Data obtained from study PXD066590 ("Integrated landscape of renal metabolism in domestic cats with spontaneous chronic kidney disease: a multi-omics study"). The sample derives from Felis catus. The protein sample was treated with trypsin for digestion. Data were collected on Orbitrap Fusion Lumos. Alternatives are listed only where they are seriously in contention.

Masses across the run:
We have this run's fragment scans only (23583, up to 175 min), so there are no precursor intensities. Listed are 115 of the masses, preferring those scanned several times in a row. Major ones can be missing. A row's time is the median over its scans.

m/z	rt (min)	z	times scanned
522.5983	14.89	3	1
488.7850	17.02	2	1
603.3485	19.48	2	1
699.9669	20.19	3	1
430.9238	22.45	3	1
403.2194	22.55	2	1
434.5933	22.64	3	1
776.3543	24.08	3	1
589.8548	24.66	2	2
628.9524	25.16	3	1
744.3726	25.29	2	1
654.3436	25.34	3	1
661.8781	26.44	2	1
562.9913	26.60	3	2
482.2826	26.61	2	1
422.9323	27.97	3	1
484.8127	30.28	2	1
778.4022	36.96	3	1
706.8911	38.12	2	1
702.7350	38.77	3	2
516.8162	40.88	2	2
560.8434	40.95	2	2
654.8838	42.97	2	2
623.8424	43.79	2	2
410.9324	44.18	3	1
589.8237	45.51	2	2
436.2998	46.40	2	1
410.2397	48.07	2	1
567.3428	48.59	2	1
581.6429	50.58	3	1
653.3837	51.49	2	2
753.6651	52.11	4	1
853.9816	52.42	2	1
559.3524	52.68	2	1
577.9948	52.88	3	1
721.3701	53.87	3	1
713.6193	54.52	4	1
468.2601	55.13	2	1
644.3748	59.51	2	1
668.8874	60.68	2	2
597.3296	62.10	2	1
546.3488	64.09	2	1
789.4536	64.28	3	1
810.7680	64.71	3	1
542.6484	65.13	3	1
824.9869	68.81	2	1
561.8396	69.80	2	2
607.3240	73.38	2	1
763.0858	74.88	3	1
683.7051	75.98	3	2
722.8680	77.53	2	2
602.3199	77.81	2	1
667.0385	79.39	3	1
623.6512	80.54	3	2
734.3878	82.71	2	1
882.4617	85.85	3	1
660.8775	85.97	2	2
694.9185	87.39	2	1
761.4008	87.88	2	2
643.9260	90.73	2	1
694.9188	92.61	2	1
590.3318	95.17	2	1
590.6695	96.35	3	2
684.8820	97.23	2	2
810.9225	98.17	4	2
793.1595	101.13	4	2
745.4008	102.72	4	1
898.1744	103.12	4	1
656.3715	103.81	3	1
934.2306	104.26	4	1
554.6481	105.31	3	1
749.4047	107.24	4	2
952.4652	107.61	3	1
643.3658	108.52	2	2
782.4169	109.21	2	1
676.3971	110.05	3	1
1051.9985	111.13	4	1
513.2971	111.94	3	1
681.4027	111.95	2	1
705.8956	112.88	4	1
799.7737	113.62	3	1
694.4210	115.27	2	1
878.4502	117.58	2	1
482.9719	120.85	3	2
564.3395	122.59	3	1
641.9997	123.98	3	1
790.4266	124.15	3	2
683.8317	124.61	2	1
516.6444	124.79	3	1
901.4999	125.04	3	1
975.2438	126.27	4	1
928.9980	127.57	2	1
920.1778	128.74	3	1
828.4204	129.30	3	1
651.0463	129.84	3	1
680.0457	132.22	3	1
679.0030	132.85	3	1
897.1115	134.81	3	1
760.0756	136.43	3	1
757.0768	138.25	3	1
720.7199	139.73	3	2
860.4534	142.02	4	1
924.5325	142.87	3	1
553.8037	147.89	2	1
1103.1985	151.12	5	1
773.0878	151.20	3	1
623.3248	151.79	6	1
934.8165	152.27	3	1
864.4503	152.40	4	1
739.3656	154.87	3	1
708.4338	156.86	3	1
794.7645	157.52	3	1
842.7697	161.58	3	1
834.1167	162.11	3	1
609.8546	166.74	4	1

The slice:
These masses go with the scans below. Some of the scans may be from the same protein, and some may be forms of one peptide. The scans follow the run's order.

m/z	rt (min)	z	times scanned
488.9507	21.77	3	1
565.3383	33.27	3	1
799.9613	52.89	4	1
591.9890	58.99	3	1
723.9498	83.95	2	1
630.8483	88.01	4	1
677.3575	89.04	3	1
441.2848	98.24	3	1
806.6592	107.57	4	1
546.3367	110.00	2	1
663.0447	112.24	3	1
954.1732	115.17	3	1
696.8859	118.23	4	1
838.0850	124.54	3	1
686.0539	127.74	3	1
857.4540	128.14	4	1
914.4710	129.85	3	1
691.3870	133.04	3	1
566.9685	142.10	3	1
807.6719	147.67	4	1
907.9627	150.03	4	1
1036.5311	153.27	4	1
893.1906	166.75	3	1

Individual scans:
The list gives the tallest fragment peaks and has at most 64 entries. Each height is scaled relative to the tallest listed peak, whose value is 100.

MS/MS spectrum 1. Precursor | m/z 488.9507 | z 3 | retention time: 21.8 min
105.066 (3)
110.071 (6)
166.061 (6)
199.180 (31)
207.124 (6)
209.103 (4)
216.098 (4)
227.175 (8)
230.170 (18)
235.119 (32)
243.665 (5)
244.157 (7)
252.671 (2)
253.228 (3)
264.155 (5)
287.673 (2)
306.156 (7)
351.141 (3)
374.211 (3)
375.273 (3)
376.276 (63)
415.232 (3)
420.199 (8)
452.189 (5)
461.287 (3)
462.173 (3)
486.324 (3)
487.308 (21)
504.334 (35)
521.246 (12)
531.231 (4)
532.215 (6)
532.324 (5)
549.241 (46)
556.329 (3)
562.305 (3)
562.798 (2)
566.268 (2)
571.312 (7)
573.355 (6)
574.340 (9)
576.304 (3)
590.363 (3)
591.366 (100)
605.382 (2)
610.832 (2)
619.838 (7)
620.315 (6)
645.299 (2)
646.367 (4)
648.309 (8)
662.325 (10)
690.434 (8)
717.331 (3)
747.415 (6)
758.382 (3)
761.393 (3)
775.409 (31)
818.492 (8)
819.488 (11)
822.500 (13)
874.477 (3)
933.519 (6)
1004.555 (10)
Labelled peaks:
y1 +K(tmt) 376.276
y2 +Q 504.334
y2 2+ 252.671
y3 +S 591.366
y4 +V 690.434
y6 +NE 933.519
y7 +A 1004.555
y8 2+ +H 571.312
y9 2+ +P 619.838
b2 +LL 227.175
b4 +PH 461.287
b5 +A 532.324
b6 +N 646.367
b7 +E 775.409
b8 +V 874.477
y2-H2O 486.324
y2-NH3 487.308
y2-NH3 2+ 244.157
y3-H2O 573.355
y3-NH3 574.340
y3-NH3 2+ 287.673
y8-H2O 2+ 562.305
y8-NH3 2+ 562.798
y9-H2O 2+ 610.832
b7-NH3 758.382
a2 199.180
a7 747.415
int(PH-CO) 207.124
int(HA) 209.103
int(SQ) 216.098
int(PH) 235.119
int(PHA) 306.156
int(PHAN) 420.199
int(HANE) 452.189
int(PHANE) 549.241
int(PHANEV) 648.309
imm. H 110.071
cleaved tag 230.170
ID: LLPHANEVSQK(tmt) [99%]

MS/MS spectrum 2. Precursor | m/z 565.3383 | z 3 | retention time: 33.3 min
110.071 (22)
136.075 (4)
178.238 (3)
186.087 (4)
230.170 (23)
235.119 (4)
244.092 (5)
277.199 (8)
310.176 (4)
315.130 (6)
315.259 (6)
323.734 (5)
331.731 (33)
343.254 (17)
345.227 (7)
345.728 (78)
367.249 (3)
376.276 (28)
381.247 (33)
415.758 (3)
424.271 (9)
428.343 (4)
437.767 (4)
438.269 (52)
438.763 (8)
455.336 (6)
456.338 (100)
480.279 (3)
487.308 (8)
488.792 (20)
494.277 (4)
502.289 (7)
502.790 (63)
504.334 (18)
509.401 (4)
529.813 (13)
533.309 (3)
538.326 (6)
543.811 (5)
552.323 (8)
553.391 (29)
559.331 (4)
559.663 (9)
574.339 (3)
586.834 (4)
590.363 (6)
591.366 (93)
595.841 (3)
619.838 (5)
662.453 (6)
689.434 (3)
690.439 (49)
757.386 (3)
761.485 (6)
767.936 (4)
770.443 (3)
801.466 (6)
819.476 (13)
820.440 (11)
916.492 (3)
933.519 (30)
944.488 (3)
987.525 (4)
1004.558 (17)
Compared with scan 1, the neutral mass is about 229.16 Da heavier. Recurring here: that scan's y1, y2, y3, y6 and y9 2+. Shifted by that mass: that scan's b2 to 456.338, b5 to 761.485.
Labelled peaks:
y1 +K(tmt) 376.276
y2 +Q 504.334
y3 +S 591.366
y5 +EV 819.476
y6 +N 933.519
y9 2+ +PHA 619.838
b1 +(tmt)-L 343.254
b2 +L 456.338
b3 +P 553.391
b4 2+ +H 345.728
b5 +A 761.485
b5 2+ 381.247
b6 2+ +N 438.269
b7 2+ +E 502.790
b8 2+ +V 552.323
b9 2+ +S 595.841
y2-NH3 487.308
y3-NH3 574.339
y5-H2O 801.466
y6-NH3 916.492
y7-NH3 987.525
b7-NH3 2+ 494.277
b8-NH3 2+ 543.811
b9-H2O 2+ 586.834
a1 315.259
a2 428.343
p-H2O 3+ 559.331
p-NH3 3+ 559.663
int(AN) 186.087
int(PH) 235.119
int(NE) 244.092
int(ANE) 315.130
imm. H 110.071
cleaved tag 230.170
ID: (tmt)-LLPHANEVSQK(tmt) [99%]

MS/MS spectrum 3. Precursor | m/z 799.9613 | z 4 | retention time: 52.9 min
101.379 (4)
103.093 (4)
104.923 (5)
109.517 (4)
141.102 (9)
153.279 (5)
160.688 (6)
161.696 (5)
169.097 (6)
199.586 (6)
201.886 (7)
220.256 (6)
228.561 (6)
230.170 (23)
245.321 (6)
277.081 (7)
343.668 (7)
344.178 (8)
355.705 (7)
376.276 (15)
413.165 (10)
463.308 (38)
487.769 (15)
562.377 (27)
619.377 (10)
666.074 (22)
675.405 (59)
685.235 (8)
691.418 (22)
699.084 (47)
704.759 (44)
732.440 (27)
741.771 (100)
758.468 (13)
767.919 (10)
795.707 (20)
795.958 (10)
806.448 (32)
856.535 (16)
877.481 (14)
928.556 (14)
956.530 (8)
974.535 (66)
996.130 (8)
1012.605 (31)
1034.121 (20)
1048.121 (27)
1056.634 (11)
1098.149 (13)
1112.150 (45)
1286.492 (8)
Labelled peaks:
y1 +K(tmt) 376.276
y2 +S 463.308
y3 +V 562.377
y4 +E 691.418
y5 +D 806.448
y6 +A 877.481
y7 +P 974.535
y7 2+ 487.769
b7 2+ 758.468
b9 2+ +PV 856.535
b11 2+ +SG 928.556
b11 3+ 619.377
b13 2+ +PA 1012.605
b13 3+ 675.405
b14 2+ +A 1048.121
b14 3+ 699.084
b15 2+ +Q 1112.150
b15 3+ 741.771
y7-H2O 956.530
p-NH3 4+ 795.707
int(PA-CO) 141.102
int(PA) 169.097
int(PADE) 413.165
cleaved tag 230.170
p-NH3 4+ iso1 795.958
ID: (tmt)-VDVK(tmt)EEK(tmt)PVSGPAAQPADEVSK(tmt) [99%]

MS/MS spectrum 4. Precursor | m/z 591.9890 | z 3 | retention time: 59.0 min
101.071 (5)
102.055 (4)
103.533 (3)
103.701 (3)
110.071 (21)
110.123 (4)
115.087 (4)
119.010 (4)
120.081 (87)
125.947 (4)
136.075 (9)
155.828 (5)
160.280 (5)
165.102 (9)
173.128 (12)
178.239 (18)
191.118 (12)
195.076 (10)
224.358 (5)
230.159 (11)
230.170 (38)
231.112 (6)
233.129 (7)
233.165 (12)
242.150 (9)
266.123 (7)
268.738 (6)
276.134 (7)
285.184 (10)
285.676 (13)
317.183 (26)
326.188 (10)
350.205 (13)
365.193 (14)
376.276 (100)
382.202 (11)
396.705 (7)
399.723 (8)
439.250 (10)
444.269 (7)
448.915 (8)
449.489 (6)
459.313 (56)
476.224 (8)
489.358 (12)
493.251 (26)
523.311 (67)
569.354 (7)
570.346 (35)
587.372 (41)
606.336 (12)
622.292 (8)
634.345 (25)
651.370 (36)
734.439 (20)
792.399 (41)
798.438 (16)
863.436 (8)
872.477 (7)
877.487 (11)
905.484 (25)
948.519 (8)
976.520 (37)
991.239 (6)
Labelled peaks:
y1 +K(tmt) 376.276
y2 +M(ox) 523.311
y3 +Q 651.370
y3 2+ 326.188
y4 +F 798.438
y4 2+ 399.723
b3 +LNH 365.193
b4 +Q 493.251
b5 +L 606.336
b7 +EG 792.399
b7 2+ 396.705
b8 +L 905.484
b9 +A 976.520
y2-CH4SO 459.313
y3-CH4SO 587.372
y3-NH3 634.345
y4-CH4SO 734.439
b4-NH3 476.224
a8 877.487
int(QL) 242.150
int(HQ) 266.123
int(FQ) 276.134
imm. Q 101.071
imm. E 102.055
imm. H 110.071
imm. F 120.081
cleaved tag 230.170
ID: LNHQLEGLAFQM(ox)K(tmt) [99%]

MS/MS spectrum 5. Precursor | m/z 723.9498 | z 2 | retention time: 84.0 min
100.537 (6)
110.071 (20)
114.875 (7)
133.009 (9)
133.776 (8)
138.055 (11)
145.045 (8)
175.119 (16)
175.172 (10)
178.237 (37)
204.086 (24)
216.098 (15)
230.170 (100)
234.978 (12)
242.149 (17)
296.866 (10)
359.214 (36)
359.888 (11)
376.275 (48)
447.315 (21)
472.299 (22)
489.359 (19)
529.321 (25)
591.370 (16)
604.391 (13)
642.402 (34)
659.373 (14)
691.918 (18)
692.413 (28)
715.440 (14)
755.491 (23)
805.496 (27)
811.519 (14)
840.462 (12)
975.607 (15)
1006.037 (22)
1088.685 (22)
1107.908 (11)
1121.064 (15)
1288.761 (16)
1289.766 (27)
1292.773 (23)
Labelled peaks:
y1 +K(tmt) 376.275
y3 +TN 591.370
y4 +T 692.413
y5 +L 805.496
y7 +GI 975.607
y8 +I 1088.685
b1 +(tmt)-E 359.214
b2 +I 472.299
b3 +G 529.321
b4 +I 642.402
b5 +L 755.491
p-NH3 2+ 715.440
cleaved tag 230.170
ID: (tmt)-EIGILTTNK(tmt) [99%]

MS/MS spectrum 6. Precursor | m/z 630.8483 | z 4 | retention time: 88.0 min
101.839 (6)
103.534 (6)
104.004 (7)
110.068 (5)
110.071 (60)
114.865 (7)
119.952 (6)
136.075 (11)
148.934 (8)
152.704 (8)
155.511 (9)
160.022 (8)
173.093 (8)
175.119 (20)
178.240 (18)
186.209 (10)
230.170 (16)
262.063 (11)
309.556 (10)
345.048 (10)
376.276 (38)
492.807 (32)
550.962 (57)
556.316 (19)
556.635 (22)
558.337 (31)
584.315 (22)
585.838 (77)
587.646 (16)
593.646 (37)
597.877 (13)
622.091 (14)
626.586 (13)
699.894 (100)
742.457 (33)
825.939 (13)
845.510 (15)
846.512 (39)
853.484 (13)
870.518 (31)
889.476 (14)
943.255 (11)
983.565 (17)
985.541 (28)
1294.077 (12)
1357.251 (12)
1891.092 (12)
Labelled peaks:
y1 +R 175.119
y5 558.337
y7 +AL 742.457
y8 +Q 870.518
y9 +D 985.541
b7 2+ 492.807
b9 2+ +AD 585.838
b11 2+ +ID 699.894
b13 2+ +HD 825.939
b13 3+ 550.962
b14 3+ +Q 593.646
y8-NH3 853.484
p-NH3 4+ 626.586
imm. H 110.071
cleaved tag 230.170
ID: (tmt)-RIVITGDADIDHDQALAQAIR [90%]

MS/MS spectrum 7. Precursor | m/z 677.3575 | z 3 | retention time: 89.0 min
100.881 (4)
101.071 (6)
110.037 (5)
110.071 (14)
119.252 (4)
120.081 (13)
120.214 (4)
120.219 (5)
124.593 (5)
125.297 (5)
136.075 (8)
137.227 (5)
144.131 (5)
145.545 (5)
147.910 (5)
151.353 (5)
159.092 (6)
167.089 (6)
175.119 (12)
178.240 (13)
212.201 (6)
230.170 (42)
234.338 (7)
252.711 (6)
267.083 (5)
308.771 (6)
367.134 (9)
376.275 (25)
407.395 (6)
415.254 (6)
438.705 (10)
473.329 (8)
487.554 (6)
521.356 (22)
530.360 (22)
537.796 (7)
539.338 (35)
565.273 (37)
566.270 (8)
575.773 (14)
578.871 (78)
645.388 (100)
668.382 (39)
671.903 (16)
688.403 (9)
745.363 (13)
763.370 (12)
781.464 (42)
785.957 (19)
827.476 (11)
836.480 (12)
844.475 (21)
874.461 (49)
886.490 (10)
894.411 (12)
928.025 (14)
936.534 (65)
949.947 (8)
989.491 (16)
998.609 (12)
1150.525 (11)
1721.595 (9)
Labelled peaks:
y1 +K(tmt) 376.275
y2 +Y 539.338
y3 +E 668.382
y4 +I 781.464
b3 +HND 367.134
b5 +VV 565.273
b7 +PT 763.370
b8 +M 894.411
b11 +AQG 1150.525
b11 2+ 575.773
b7-H2O 745.363
b8-H2O 2+ 438.705
imm. Q 101.071
imm. H 110.071
imm. Y 136.075
cleaved tag 230.170
ID: HNDVVPTMAQGVIEYK(tmt) [90%]; alternatively HNDVVPTMAQGVLEYK(tmt) [5%]
Mass alone cannot separate the I and L versions.

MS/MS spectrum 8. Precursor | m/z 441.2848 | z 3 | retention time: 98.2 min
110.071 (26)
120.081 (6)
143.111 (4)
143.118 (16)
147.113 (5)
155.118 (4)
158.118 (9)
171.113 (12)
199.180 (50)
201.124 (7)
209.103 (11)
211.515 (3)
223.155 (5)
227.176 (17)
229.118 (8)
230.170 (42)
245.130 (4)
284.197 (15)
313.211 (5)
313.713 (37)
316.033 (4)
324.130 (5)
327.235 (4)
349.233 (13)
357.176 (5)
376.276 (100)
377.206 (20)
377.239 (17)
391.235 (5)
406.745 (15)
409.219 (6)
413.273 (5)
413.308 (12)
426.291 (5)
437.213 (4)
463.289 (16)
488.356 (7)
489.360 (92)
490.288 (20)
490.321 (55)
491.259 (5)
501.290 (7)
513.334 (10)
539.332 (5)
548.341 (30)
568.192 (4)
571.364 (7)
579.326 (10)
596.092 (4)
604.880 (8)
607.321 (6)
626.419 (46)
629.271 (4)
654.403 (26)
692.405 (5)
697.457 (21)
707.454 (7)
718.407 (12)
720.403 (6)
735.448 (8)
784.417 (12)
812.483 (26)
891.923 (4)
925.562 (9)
Labelled peaks: none made
ID: no peptide assigned

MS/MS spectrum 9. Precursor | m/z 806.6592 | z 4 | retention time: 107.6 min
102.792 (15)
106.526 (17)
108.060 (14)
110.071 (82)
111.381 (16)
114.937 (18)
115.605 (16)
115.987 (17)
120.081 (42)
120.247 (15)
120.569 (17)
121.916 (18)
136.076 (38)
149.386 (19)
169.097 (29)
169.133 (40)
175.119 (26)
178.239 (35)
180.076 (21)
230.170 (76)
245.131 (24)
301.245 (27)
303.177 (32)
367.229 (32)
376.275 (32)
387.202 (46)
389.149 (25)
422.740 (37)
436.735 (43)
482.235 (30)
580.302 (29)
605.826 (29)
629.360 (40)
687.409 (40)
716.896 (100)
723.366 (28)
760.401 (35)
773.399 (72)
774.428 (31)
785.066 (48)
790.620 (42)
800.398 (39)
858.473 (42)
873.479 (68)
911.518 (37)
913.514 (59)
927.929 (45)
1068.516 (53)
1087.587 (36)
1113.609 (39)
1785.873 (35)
Labelled peaks:
y1 +R 175.119
y17 2+ 927.929
y20 2+ +PAI 1068.516
b1 +(tmt)-H 367.229
b3 +YV 629.360
b4 +M 760.401
b5 +I 873.479
b7 +VD 1087.587
imm. H 110.071
imm. Y 136.076
cleaved tag 230.170
ID: (tmt)-HYVMIVDPAISSSSPPGSYRPYDEGLR via the M+1 peak [90%]

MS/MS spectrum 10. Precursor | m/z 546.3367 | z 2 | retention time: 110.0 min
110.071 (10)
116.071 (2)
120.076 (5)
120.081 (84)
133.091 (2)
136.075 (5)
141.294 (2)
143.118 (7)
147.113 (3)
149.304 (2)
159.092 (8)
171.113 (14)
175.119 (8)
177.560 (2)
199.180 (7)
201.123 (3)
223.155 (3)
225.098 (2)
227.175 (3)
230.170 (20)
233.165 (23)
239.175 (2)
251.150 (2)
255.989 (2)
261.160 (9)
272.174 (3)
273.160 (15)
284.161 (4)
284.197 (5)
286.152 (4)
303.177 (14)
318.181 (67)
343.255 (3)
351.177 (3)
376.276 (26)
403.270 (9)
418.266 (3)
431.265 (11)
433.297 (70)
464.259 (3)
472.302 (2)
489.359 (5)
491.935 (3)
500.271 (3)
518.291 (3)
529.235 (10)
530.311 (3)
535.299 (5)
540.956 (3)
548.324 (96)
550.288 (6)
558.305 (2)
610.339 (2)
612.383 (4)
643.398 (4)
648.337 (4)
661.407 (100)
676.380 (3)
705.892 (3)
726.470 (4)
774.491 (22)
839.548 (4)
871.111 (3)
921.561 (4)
Labelled peaks:
y1 +K(tmt) 376.276
y2 +G 433.297
y3 +D 548.324
y4 +I 661.407
y5 +I 774.491
y6 +F 921.561
b2 +GL 171.113
b3 +F 318.181
b4 +I 431.265
y3-H2O 530.311
y4-H2O 643.398
a2 143.118
a4 403.270
int(II-CO) 199.180
int(II) 227.175
int(LF-CO) 233.165
int(LF) 261.160
imm. F 120.081
cleaved tag 230.170
ID: GLFIIDGK(tmt) [99%]

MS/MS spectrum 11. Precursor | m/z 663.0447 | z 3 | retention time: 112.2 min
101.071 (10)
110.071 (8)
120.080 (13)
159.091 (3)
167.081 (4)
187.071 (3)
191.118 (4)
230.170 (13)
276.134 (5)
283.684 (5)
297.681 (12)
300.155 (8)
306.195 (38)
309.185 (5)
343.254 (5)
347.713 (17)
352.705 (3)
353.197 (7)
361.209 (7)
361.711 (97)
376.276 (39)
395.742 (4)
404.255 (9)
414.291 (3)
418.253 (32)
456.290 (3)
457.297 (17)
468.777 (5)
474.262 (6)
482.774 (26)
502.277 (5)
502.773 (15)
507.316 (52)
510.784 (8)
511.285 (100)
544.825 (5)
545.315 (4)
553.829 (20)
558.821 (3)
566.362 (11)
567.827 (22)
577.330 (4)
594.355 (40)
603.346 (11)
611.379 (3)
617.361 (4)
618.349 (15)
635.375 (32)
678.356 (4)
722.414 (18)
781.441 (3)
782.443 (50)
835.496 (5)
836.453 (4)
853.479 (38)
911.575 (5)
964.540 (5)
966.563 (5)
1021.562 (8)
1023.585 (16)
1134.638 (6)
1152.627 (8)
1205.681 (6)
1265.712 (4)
Labelled peaks:
y1 +K(tmt) 376.276
y2 +M 507.316
y3 +Q 635.375
y4 +F 782.443
y5 +A 853.479
y6 +L 966.563
y7 +G 1023.585
y8 +E 1152.627
y9 +L 1265.712
b1 +(tmt)-L 343.254
b2 +N 457.297
b3 +H 594.355
b3 2+ 297.681
b4 +Q 722.414
b4 2+ 361.711
b5 +L 835.496
b5 2+ 418.253
b6 +E 964.540
b6 2+ 482.774
b7 +G 1021.562
b7 2+ 511.285
b8 +L 1134.638
b8 2+ 567.827
b9 +A 1205.681
b9 2+ 603.346
y3-H2O 617.361
y3-NH3 618.349
y5-NH3 836.453
b3-NH3 577.330
b4-H2O 2+ 352.705
b4-NH3 2+ 353.197
b6-NH3 2+ 474.262
b7-H2O 2+ 502.277
b7-NH3 2+ 502.773
b8-H2O 2+ 558.821
a3 566.362
int(EG) 187.071
int(FQ) 276.134
int(LEG) 300.155
imm. Q 101.071
imm. H 110.071
imm. F 120.080
cleaved tag 230.170
ID: (tmt)-LNHQLEGLAFQMK(tmt) [99%]

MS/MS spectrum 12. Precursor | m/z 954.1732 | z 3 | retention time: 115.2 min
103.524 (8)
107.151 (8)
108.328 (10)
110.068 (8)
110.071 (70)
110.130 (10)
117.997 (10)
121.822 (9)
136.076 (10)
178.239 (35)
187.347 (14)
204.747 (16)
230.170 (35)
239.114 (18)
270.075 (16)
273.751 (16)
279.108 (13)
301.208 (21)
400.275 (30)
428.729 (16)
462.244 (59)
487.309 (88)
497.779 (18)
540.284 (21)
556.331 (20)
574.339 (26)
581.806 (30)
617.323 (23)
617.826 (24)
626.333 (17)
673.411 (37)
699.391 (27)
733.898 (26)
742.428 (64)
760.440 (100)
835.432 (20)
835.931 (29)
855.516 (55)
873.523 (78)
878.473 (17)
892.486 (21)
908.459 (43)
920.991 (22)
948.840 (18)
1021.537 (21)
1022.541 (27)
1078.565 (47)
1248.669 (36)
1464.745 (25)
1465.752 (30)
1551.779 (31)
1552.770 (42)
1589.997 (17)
Labelled peaks:
y9 908.459
y10 +L 1021.537
y11 +G 1078.565
y13 +GL 1248.669
y15 +SE 1464.745
y16 +S 1551.779
b1 +(tmt)-A 301.208
b2 +V 400.275
b3 +S 487.309
b4 +S 574.339
b5 +V 673.411
b6 +S 760.440
b7 +L 873.523
b15 2+ 835.432
b4-H2O 556.331
b6-H2O 742.428
b7-H2O 855.516
int(TH) 239.114
imm. H 110.071
cleaved tag 230.170
b15 2+ iso1 835.931
y10 iso1 1022.541
y15 iso1 1465.752
y16 iso1 1552.770
ID: (tmt)-AVSSVSLPTTHSSEGLGLGSTGNFIGR [99%]

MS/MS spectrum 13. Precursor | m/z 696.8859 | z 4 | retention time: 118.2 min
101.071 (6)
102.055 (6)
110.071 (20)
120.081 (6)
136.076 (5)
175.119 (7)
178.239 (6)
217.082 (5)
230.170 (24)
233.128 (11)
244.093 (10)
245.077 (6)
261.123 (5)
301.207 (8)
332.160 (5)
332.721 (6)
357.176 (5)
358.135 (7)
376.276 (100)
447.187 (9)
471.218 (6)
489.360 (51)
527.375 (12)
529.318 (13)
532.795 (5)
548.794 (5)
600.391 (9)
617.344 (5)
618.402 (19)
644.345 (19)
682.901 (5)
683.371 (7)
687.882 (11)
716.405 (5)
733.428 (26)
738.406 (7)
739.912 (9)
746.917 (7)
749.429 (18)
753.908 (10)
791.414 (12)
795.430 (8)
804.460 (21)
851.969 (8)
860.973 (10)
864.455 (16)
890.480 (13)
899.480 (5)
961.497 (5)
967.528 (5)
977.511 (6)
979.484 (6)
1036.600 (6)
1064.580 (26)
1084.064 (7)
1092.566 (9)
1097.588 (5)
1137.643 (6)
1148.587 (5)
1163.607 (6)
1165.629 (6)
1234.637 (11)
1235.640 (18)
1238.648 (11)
Labelled peaks:
y1 +K(tmt) 376.276
y2 +L 489.360
y3 +E 618.402
y4 +D 733.428
y5 +A 804.460
y6 +Y 967.528
y7 +P 1064.580
y7 2+ 532.795
y8 +T 1165.629
y14 2+ 1036.600
b3 +IDQ 357.176
b4 +N 471.218
b11 2+ 753.908
b13 2+ +LT 860.973
b17 2+ 1084.064
b18 2+ +E 1148.587
y3-H2O 600.391
y4-NH3 716.405
b13-H2O 2+ 851.969
int(DE-CO) 217.082
int(PY-CO) 233.128
int(DQ) 244.093
int(DE) 245.077
int(PY) 261.123
int(PYA) 332.160
int(DQN) 358.135
int(PYAD) 447.187
imm. Q 101.071
imm. E 102.055
imm. H 110.071
imm. Y 136.076
cleaved tag 230.170
ID: IDQNIEELK(tmt)GHLTPYADELK(tmt) [99%]

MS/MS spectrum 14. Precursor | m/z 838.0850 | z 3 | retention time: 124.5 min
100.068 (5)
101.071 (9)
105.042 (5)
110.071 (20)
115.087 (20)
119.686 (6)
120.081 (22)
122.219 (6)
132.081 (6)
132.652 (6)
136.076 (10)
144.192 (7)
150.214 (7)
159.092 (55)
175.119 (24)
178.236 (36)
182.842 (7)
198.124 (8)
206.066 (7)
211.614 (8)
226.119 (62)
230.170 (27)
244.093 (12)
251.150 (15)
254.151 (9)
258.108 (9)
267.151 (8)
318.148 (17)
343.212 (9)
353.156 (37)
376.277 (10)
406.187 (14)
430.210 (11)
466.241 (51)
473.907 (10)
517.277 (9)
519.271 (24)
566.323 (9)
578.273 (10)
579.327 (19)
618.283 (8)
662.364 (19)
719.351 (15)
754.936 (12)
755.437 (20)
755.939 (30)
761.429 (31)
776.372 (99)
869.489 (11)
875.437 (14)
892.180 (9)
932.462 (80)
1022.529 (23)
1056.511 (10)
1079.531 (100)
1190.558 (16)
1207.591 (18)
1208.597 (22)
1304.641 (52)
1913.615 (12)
Labelled peaks:
y1 +R 175.119
y3 +C(cam)A 406.187
y4 +I 519.271
y6 +AE 719.351
y7 +G 776.372
y8 +V 875.437
y9 +G 932.462
y10 +F 1079.531
y11 +Q 1207.591
y12 +P 1304.641
b3 +TNH 353.156
b4 +L 466.241
b5 +I 579.327
b10 1022.529
b11 +W 1208.597
y11-NH3 1190.558
b6-H2O 662.364
b7-H2O 761.429
int(PQ-CO) 198.124
int(PQ) 226.119
int(EGG) 244.093
int(HL) 251.150
int(GAE) 258.108
int(PQFG) 430.210
imm. Q 101.071
imm. H 110.071
imm. F 120.081
imm. W 159.092
ID: TNHLITVEGGWPQFGVGAEIC(cam)AR [99%]

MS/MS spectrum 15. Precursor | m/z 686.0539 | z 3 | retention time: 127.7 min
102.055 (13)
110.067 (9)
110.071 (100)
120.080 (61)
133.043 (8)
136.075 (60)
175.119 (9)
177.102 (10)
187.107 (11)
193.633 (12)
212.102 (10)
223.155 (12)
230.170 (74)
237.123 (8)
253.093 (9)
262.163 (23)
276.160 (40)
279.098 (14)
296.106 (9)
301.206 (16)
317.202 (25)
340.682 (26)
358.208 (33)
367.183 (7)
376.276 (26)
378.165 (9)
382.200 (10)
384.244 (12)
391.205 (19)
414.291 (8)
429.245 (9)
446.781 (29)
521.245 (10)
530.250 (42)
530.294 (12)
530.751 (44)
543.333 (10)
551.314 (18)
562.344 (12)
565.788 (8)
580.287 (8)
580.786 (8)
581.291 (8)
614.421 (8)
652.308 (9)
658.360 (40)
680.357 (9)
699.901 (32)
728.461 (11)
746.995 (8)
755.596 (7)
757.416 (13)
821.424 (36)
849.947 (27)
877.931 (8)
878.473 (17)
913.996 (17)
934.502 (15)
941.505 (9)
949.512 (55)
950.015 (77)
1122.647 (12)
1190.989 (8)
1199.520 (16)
Labelled peaks:
y1 +K(tmt) 376.276
y5 2+ 446.781
y7 +TE 1122.647
y9 2+ +YI 699.901
y10 2+ +D 757.416
y12 2+ +LE 878.473
b1 +(tmt)-A 301.206
b2 +L 414.291
b3 +E 543.333
b4 +D 658.360
b5 +Y 821.424
b6 +I 934.502
y3-NH3 614.421
y4-NH3 728.461
int(TEF) 378.165
imm. E 102.055
imm. F 120.080
imm. Y 136.075
cleaved tag 230.170
ID: (tmt)-ALEDYITEFNVRK(tmt) [99%]

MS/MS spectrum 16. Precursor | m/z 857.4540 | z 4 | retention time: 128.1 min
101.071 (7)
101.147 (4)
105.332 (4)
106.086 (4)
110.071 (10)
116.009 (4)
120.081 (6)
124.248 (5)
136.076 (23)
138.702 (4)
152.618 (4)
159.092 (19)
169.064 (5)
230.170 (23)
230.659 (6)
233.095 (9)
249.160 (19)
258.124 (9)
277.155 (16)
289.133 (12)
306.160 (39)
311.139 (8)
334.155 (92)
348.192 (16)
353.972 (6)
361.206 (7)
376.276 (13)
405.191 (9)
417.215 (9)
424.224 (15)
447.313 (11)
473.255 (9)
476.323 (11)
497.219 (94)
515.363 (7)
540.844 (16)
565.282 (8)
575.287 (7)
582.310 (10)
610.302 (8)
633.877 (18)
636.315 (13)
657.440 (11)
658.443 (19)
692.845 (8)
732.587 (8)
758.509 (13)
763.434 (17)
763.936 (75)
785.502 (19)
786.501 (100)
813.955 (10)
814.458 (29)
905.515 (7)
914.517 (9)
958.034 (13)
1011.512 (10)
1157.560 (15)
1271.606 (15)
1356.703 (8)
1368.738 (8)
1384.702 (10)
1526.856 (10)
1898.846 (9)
Labelled peaks:
y1 +K(tmt) 376.276
y2 +A 447.313
y4 2+ +FK(tmt) 476.323
y5 2+ +E 540.844
y7 2+ +AD 633.877
y9 +PY 1526.856
y9 2+ 763.936
y10 2+ +T 814.458
y12 2+ +SL 914.517
y13 2+ +S 958.034
b10 1157.560
b11 +N 1271.606
b12 2+ +L 692.845
y12-H2O 2+ 905.515
a2 233.095
imm. Q 101.071
imm. F 120.081
imm. Y 136.076
cleaved tag 230.170
ID: MEAVLRENVDNLQSSLTPYADEFK(tmt)AK(tmt) [90%]

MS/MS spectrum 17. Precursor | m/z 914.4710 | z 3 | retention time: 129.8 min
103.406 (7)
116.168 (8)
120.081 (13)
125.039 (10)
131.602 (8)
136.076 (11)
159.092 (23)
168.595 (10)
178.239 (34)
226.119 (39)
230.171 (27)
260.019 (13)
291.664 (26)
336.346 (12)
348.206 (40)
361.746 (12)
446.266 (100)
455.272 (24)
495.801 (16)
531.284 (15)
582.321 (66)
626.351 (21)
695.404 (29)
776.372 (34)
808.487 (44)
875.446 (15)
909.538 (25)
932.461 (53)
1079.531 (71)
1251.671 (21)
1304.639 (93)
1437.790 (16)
Relative to scan 14, the neutral mass is about 229.16 Da heavier. Recurring here: scan 14's y7, y8, y9, y10 and y12. Moved by the same mass: scan 14's b3 to 582.321, b4 to 695.404, b5 to 808.487.
Labelled peaks:
y7 776.372
y8 +V 875.446
y9 +G 932.461
y10 +F 1079.531
y12 +PQ 1304.639
b3 +(tmt)-TNH 582.321
b3 2+ 291.664
b4 +L 695.404
b4 2+ 348.206
b5 +I 808.487
b6 +T 909.538
b6 2+ 455.272
b10 2+ 626.351
b6-H2O 2+ 446.266
b7-H2O 2+ 495.801
int(PQ) 226.119
imm. F 120.081
imm. W 159.092
cleaved tag 230.171
ID: (tmt)-TNHLITVEGGWPQFGVGAEIC(cam)AR [90%]

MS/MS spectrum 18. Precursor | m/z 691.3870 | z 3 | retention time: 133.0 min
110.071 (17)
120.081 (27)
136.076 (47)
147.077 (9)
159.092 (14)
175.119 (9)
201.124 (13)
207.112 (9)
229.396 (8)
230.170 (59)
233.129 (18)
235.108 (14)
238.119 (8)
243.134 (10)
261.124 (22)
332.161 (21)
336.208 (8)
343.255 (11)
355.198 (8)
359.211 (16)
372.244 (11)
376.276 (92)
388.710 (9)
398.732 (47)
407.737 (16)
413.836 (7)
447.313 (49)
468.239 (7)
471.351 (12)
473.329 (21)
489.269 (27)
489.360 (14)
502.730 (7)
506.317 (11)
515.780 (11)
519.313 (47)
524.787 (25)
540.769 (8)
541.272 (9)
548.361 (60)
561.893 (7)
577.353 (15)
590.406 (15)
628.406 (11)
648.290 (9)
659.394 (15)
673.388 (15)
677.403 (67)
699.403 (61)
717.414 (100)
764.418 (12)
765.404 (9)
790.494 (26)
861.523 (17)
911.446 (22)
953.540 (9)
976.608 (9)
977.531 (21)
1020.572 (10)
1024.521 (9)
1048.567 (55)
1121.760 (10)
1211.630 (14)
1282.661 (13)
Labelled peaks:
y1 +K(tmt) 376.276
y2 +A 447.313
y3 +T 548.361
y4 +E 677.403
y5 +I 790.494
y6 +A 861.523
b2 +(tmt)-AA 372.244
b3 +F 519.313
b5 +PT 717.414
b7 +PY 977.531
b8 +A 1048.567
b9 +Y 1211.630
b10 +A 1282.661
y4-H2O 659.394
b5-H2O 699.403
a8 1020.572
int(YA-CO) 207.112
int(PY-CO) 233.129
int(YA) 235.108
int(IE) 243.134
int(PY) 261.124
int(PYA) 332.161
imm. F 120.081
imm. Y 136.076
cleaved tag 230.170
ID: (tmt)-AAFPTPYAYAIETAK(tmt) [99%]

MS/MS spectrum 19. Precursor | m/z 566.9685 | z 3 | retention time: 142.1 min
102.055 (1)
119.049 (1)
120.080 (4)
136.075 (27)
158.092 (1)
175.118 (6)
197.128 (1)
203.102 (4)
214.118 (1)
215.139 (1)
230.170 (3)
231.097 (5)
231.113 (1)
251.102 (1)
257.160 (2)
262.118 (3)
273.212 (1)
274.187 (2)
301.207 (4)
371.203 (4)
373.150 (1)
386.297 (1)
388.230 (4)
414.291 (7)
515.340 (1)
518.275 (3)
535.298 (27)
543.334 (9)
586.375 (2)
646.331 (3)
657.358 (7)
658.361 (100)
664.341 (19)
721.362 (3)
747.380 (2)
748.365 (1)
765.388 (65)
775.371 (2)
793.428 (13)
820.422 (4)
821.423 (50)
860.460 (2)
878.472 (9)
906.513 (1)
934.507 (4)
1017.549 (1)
Against scan 15, the neutral mass is about 357.26 Da lighter. The peaks in common include that scan's b1, b2, b3, b4, b5 and b6. Shifted by that mass: that scan's y7 to 765.388 (y6 here).
Labelled peaks:
y1 +R 175.118
y2 +V 274.187
y3 +N 388.230
y4 +F 535.298
y5 +E 664.341
y6 +T 765.388
y7 +I 878.472
b1 +(tmt)-A 301.207
b2 +L 414.291
b3 +E 543.334
b4 +D 658.361
b5 +Y 821.423
b6 +I 934.507
y1-NH3 158.092
y2-NH3 257.160
y3-NH3 371.203
y4-NH3 518.275
y5-H2O 646.331
y6-H2O 747.380
y6-NH3 748.365
y7-H2O 860.460
b7-H2O 1017.549
a1 273.212
a2 386.297
a3 515.340
a5 793.428
a6 906.513
int(IT-H2O) 197.128
int(TE-CO) 203.102
int(NV) 214.118
int(IT) 215.139
int(TE) 231.097
int(FN) 262.118
imm. E 102.055
imm. F 120.080
imm. Y 136.075
cleaved tag 230.170
ID: (tmt)-ALEDYITEFNVR [99%]

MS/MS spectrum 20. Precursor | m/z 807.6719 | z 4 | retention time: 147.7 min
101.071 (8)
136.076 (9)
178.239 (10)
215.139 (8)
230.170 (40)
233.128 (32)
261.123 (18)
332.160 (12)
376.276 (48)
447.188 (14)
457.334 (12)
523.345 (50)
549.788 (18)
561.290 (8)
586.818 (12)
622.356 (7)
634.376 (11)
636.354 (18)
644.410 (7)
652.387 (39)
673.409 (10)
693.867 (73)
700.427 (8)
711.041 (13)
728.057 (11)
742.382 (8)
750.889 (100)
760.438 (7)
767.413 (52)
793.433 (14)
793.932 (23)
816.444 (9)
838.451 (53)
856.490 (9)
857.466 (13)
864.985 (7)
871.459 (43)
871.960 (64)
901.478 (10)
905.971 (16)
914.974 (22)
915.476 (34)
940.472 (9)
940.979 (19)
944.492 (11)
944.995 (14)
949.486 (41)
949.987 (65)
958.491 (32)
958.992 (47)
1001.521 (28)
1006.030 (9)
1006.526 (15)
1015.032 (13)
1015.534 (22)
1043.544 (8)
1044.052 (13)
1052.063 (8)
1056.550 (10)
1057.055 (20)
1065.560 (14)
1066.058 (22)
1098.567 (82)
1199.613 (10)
Labelled peaks:
y1 +K(tmt) 376.276
y2 +F 523.345
y3 +E 652.387
y4 +D 767.413
y5 +A 838.451
y6 +Y 1001.521
y7 +P 1098.567
y7 2+ 549.788
y8 +T 1199.613
b3 +(tmt)-MEA 561.290
b8 2+ 586.818
b9 2+ +V 636.354
b10 2+ +D 693.867
b11 2+ +N 750.889
b13 2+ +LQ 871.459
b14 2+ +S 914.974
b15 2+ +S 958.491
b16 2+ +L 1015.032
b17 2+ +T 1065.560
y3-H2O 634.376
b11-NH3 2+ 742.382
b14-H2O 2+ 905.971
b15-H2O 2+ 949.486
b15-NH3 2+ 949.987
b16-H2O 2+ 1006.030
b16-NH3 2+ 1006.526
b17-H2O 2+ 1056.550
int(LT) 215.139
int(PY-CO) 233.128
int(PY) 261.123
int(PYA) 332.160
int(PYAD) 447.188
imm. Q 101.071
imm. Y 136.076
cleaved tag 230.170
b13 2+ iso1 871.960
b14 2+ iso1 915.476
b15 2+ iso1 958.992
b16 2+ iso1 1015.534
b17-H2O 2+ iso1 1057.055
b17 2+ iso1 1066.058
ID: (tmt)-MEAVLRENVDNLQSSLTPYADEFK(tmt) [99%]

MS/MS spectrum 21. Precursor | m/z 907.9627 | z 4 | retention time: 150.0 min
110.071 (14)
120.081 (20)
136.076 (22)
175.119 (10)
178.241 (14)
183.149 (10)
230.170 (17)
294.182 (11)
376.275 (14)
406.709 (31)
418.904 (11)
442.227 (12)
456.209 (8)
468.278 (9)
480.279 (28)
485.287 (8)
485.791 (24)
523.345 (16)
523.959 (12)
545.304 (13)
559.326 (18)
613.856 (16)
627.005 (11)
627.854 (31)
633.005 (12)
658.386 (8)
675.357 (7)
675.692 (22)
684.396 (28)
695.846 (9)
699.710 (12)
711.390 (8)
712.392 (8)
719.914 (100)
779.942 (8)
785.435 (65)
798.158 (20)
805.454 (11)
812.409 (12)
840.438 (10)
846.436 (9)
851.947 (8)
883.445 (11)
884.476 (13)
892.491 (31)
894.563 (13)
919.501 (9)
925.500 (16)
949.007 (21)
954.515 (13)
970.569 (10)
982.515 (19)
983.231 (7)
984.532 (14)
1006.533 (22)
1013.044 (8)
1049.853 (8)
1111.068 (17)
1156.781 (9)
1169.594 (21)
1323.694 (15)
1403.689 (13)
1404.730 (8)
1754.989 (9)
Labelled peaks:
y1 +R 175.119
y4 +EQL 545.304
y5 +L 658.386
y6 +F 805.454
y7 +S 892.491
y8 +N 1006.533
y9 +Y 1169.594
y11 +SF 1403.689
b5 970.569
b5 2+ 485.791
b6 2+ +F 559.326
b7 2+ +H 627.854
b7 3+ 418.904
b8 2+ +L 684.396
b9 2+ +A 719.914
b9 3+ 480.279
b10 2+ +M 785.435
b10 3+ 523.959
b13 2+ +PTE 949.007
b13 3+ 633.005
b14 2+ +Q 1013.044
b14 3+ 675.692
int(PTEQ) 456.209
imm. H 110.071
imm. F 120.081
imm. Y 136.076
cleaved tag 230.170
ID: (tmt)-GNK(tmt)PDFHLAMPTEQAESFYNSFLEQLR via the M+1 peak [99%]

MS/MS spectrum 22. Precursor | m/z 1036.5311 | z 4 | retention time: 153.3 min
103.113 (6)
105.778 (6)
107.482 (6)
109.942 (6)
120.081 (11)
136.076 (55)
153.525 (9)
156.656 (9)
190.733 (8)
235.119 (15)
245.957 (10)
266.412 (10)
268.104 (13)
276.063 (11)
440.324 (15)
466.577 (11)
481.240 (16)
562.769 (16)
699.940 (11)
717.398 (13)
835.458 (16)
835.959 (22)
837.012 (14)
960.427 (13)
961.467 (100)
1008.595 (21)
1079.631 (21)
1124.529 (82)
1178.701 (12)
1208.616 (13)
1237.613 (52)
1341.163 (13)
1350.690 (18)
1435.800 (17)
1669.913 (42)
Labelled peaks:
y9 1008.595
y10 +A 1079.631
y11 +V 1178.701
y13 +QE 1435.800
y15 +PH 1669.913
y15 2+ 835.458
b5 717.398
b7 +ED 961.467
b8 +Y 1124.529
b9 +L 1237.613
b10 +L 1350.690
int(PH) 235.119
int(C(cam)D) 276.063
imm. F 120.081
imm. Y 136.076
y15 2+ iso1 835.959
ID: (tmt)-ELTGSEDYLLLAC(cam)DGFFDVVPHQEVAGLVQSHLVR [90%]

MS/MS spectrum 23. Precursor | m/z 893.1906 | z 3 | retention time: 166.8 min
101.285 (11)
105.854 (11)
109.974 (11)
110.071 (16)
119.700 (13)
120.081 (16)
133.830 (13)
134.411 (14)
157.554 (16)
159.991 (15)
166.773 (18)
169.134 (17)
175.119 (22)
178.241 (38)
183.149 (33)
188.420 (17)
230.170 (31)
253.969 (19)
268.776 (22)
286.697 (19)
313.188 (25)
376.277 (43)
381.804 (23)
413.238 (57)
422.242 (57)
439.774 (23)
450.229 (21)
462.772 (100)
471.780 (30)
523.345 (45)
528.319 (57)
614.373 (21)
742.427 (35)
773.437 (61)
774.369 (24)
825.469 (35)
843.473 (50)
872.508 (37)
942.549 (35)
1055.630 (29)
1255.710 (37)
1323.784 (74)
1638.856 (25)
Labelled peaks:
y1 +K(tmt) 376.277
y2 +F 523.345
y4 +SY 773.437
y5 +V 872.508
y9 1323.784
b4 614.373
b5 +Q 742.427
b6 +T 843.473
b7 +V 942.549
b8 +L 1055.630
b10 +AE 1255.710
b6-H2O 825.469
int(LAQ) 313.188
int(VLAE) 413.238
imm. F 120.081
cleaved tag 230.170
ID: (tmt)-EALAQTVLAEVPIQLVSYFK(tmt) [99%]

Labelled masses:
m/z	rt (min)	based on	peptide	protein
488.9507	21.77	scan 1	LLPHANEVSQK(tmt)	APOA4
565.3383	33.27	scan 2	(tmt)-LLPHANEVSQK(tmt)	APOA4
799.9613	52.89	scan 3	(tmt)-VDVK(tmt)EEK(tmt)PVSGPAAQPADEVSK(tmt)	EPB41L2
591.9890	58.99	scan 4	LNHQLEGLAFQM(ox)K(tmt)	APOA4
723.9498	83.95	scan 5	(tmt)-EIGILTTNK(tmt)	ABI1
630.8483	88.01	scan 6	(tmt)-RIVITGDADIDHDQALAQAIR	EPB41L2
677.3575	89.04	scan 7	HNDVVPTMAQGVIEYK(tmt)	PDK3
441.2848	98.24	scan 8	unlabelled	-
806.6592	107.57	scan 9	(tmt)-HYVMIVDPAISSSSPPGSYRPYDEGLR via the M+1 peak	GAA
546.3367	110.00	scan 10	GLFIIDGK(tmt)	PRDX2
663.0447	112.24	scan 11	(tmt)-LNHQLEGLAFQMK(tmt)	APOA4
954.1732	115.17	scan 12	(tmt)-AVSSVSLPTTHSSEGLGLGSTGNFIGR	EIF2AK2
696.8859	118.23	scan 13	IDQNIEELK(tmt)GHLTPYADELK(tmt)	APOA4
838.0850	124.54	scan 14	TNHLITVEGGWPQFGVGAEIC(cam)AR	PDHB
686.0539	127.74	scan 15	(tmt)-ALEDYITEFNVRK(tmt)	Complement component C9 (A0ABI8A5A3)
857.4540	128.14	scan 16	MEAVLRENVDNLQSSLTPYADEFK(tmt)AK(tmt)	APOA4
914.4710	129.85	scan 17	(tmt)-TNHLITVEGGWPQFGVGAEIC(cam)AR	PDHB
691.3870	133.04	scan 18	(tmt)-AAFPTPYAYAIETAK(tmt)	ASMTL
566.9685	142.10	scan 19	(tmt)-ALEDYITEFNVR	Complement component C9 (A0ABI8A5A3)
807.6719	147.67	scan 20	(tmt)-MEAVLRENVDNLQSSLTPYADEFK(tmt)	APOA4
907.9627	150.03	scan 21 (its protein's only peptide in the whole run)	(tmt)-GNK(tmt)PDFHLAMPTEQAESFYNSFLEQLR via the M+1 peak	DTD1 (rests on one peptide)
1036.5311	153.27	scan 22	(tmt)-ELTGSEDYLLLAC(cam)DGFFDVVPHQEVAGLVQSHLVR	PPM1F
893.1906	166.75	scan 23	(tmt)-EALAQTVLAEVPIQLVSYFK(tmt)	CPNE1

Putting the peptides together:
- Scans 1, 2, 4, 11, 13, 16 and 20: 5 peptides of Apolipoprotein A-IV (APOA4, M3W955). These scans cover residues 113-123, 164-209 and 234-246 of its 382 residues.
- Scans 3 and 6: 2 peptides of FERM domain-containing protein (EPB41L2, A0ABI7X4X9). These scans cover residues 143-164 and 1002-1022 of its 1049 residues.
- Scans 15 and 19: 2 peptides of Complement component C9 (C9, A0ABI8A5A3). These scans cover residues 502-514 of its 562 residues.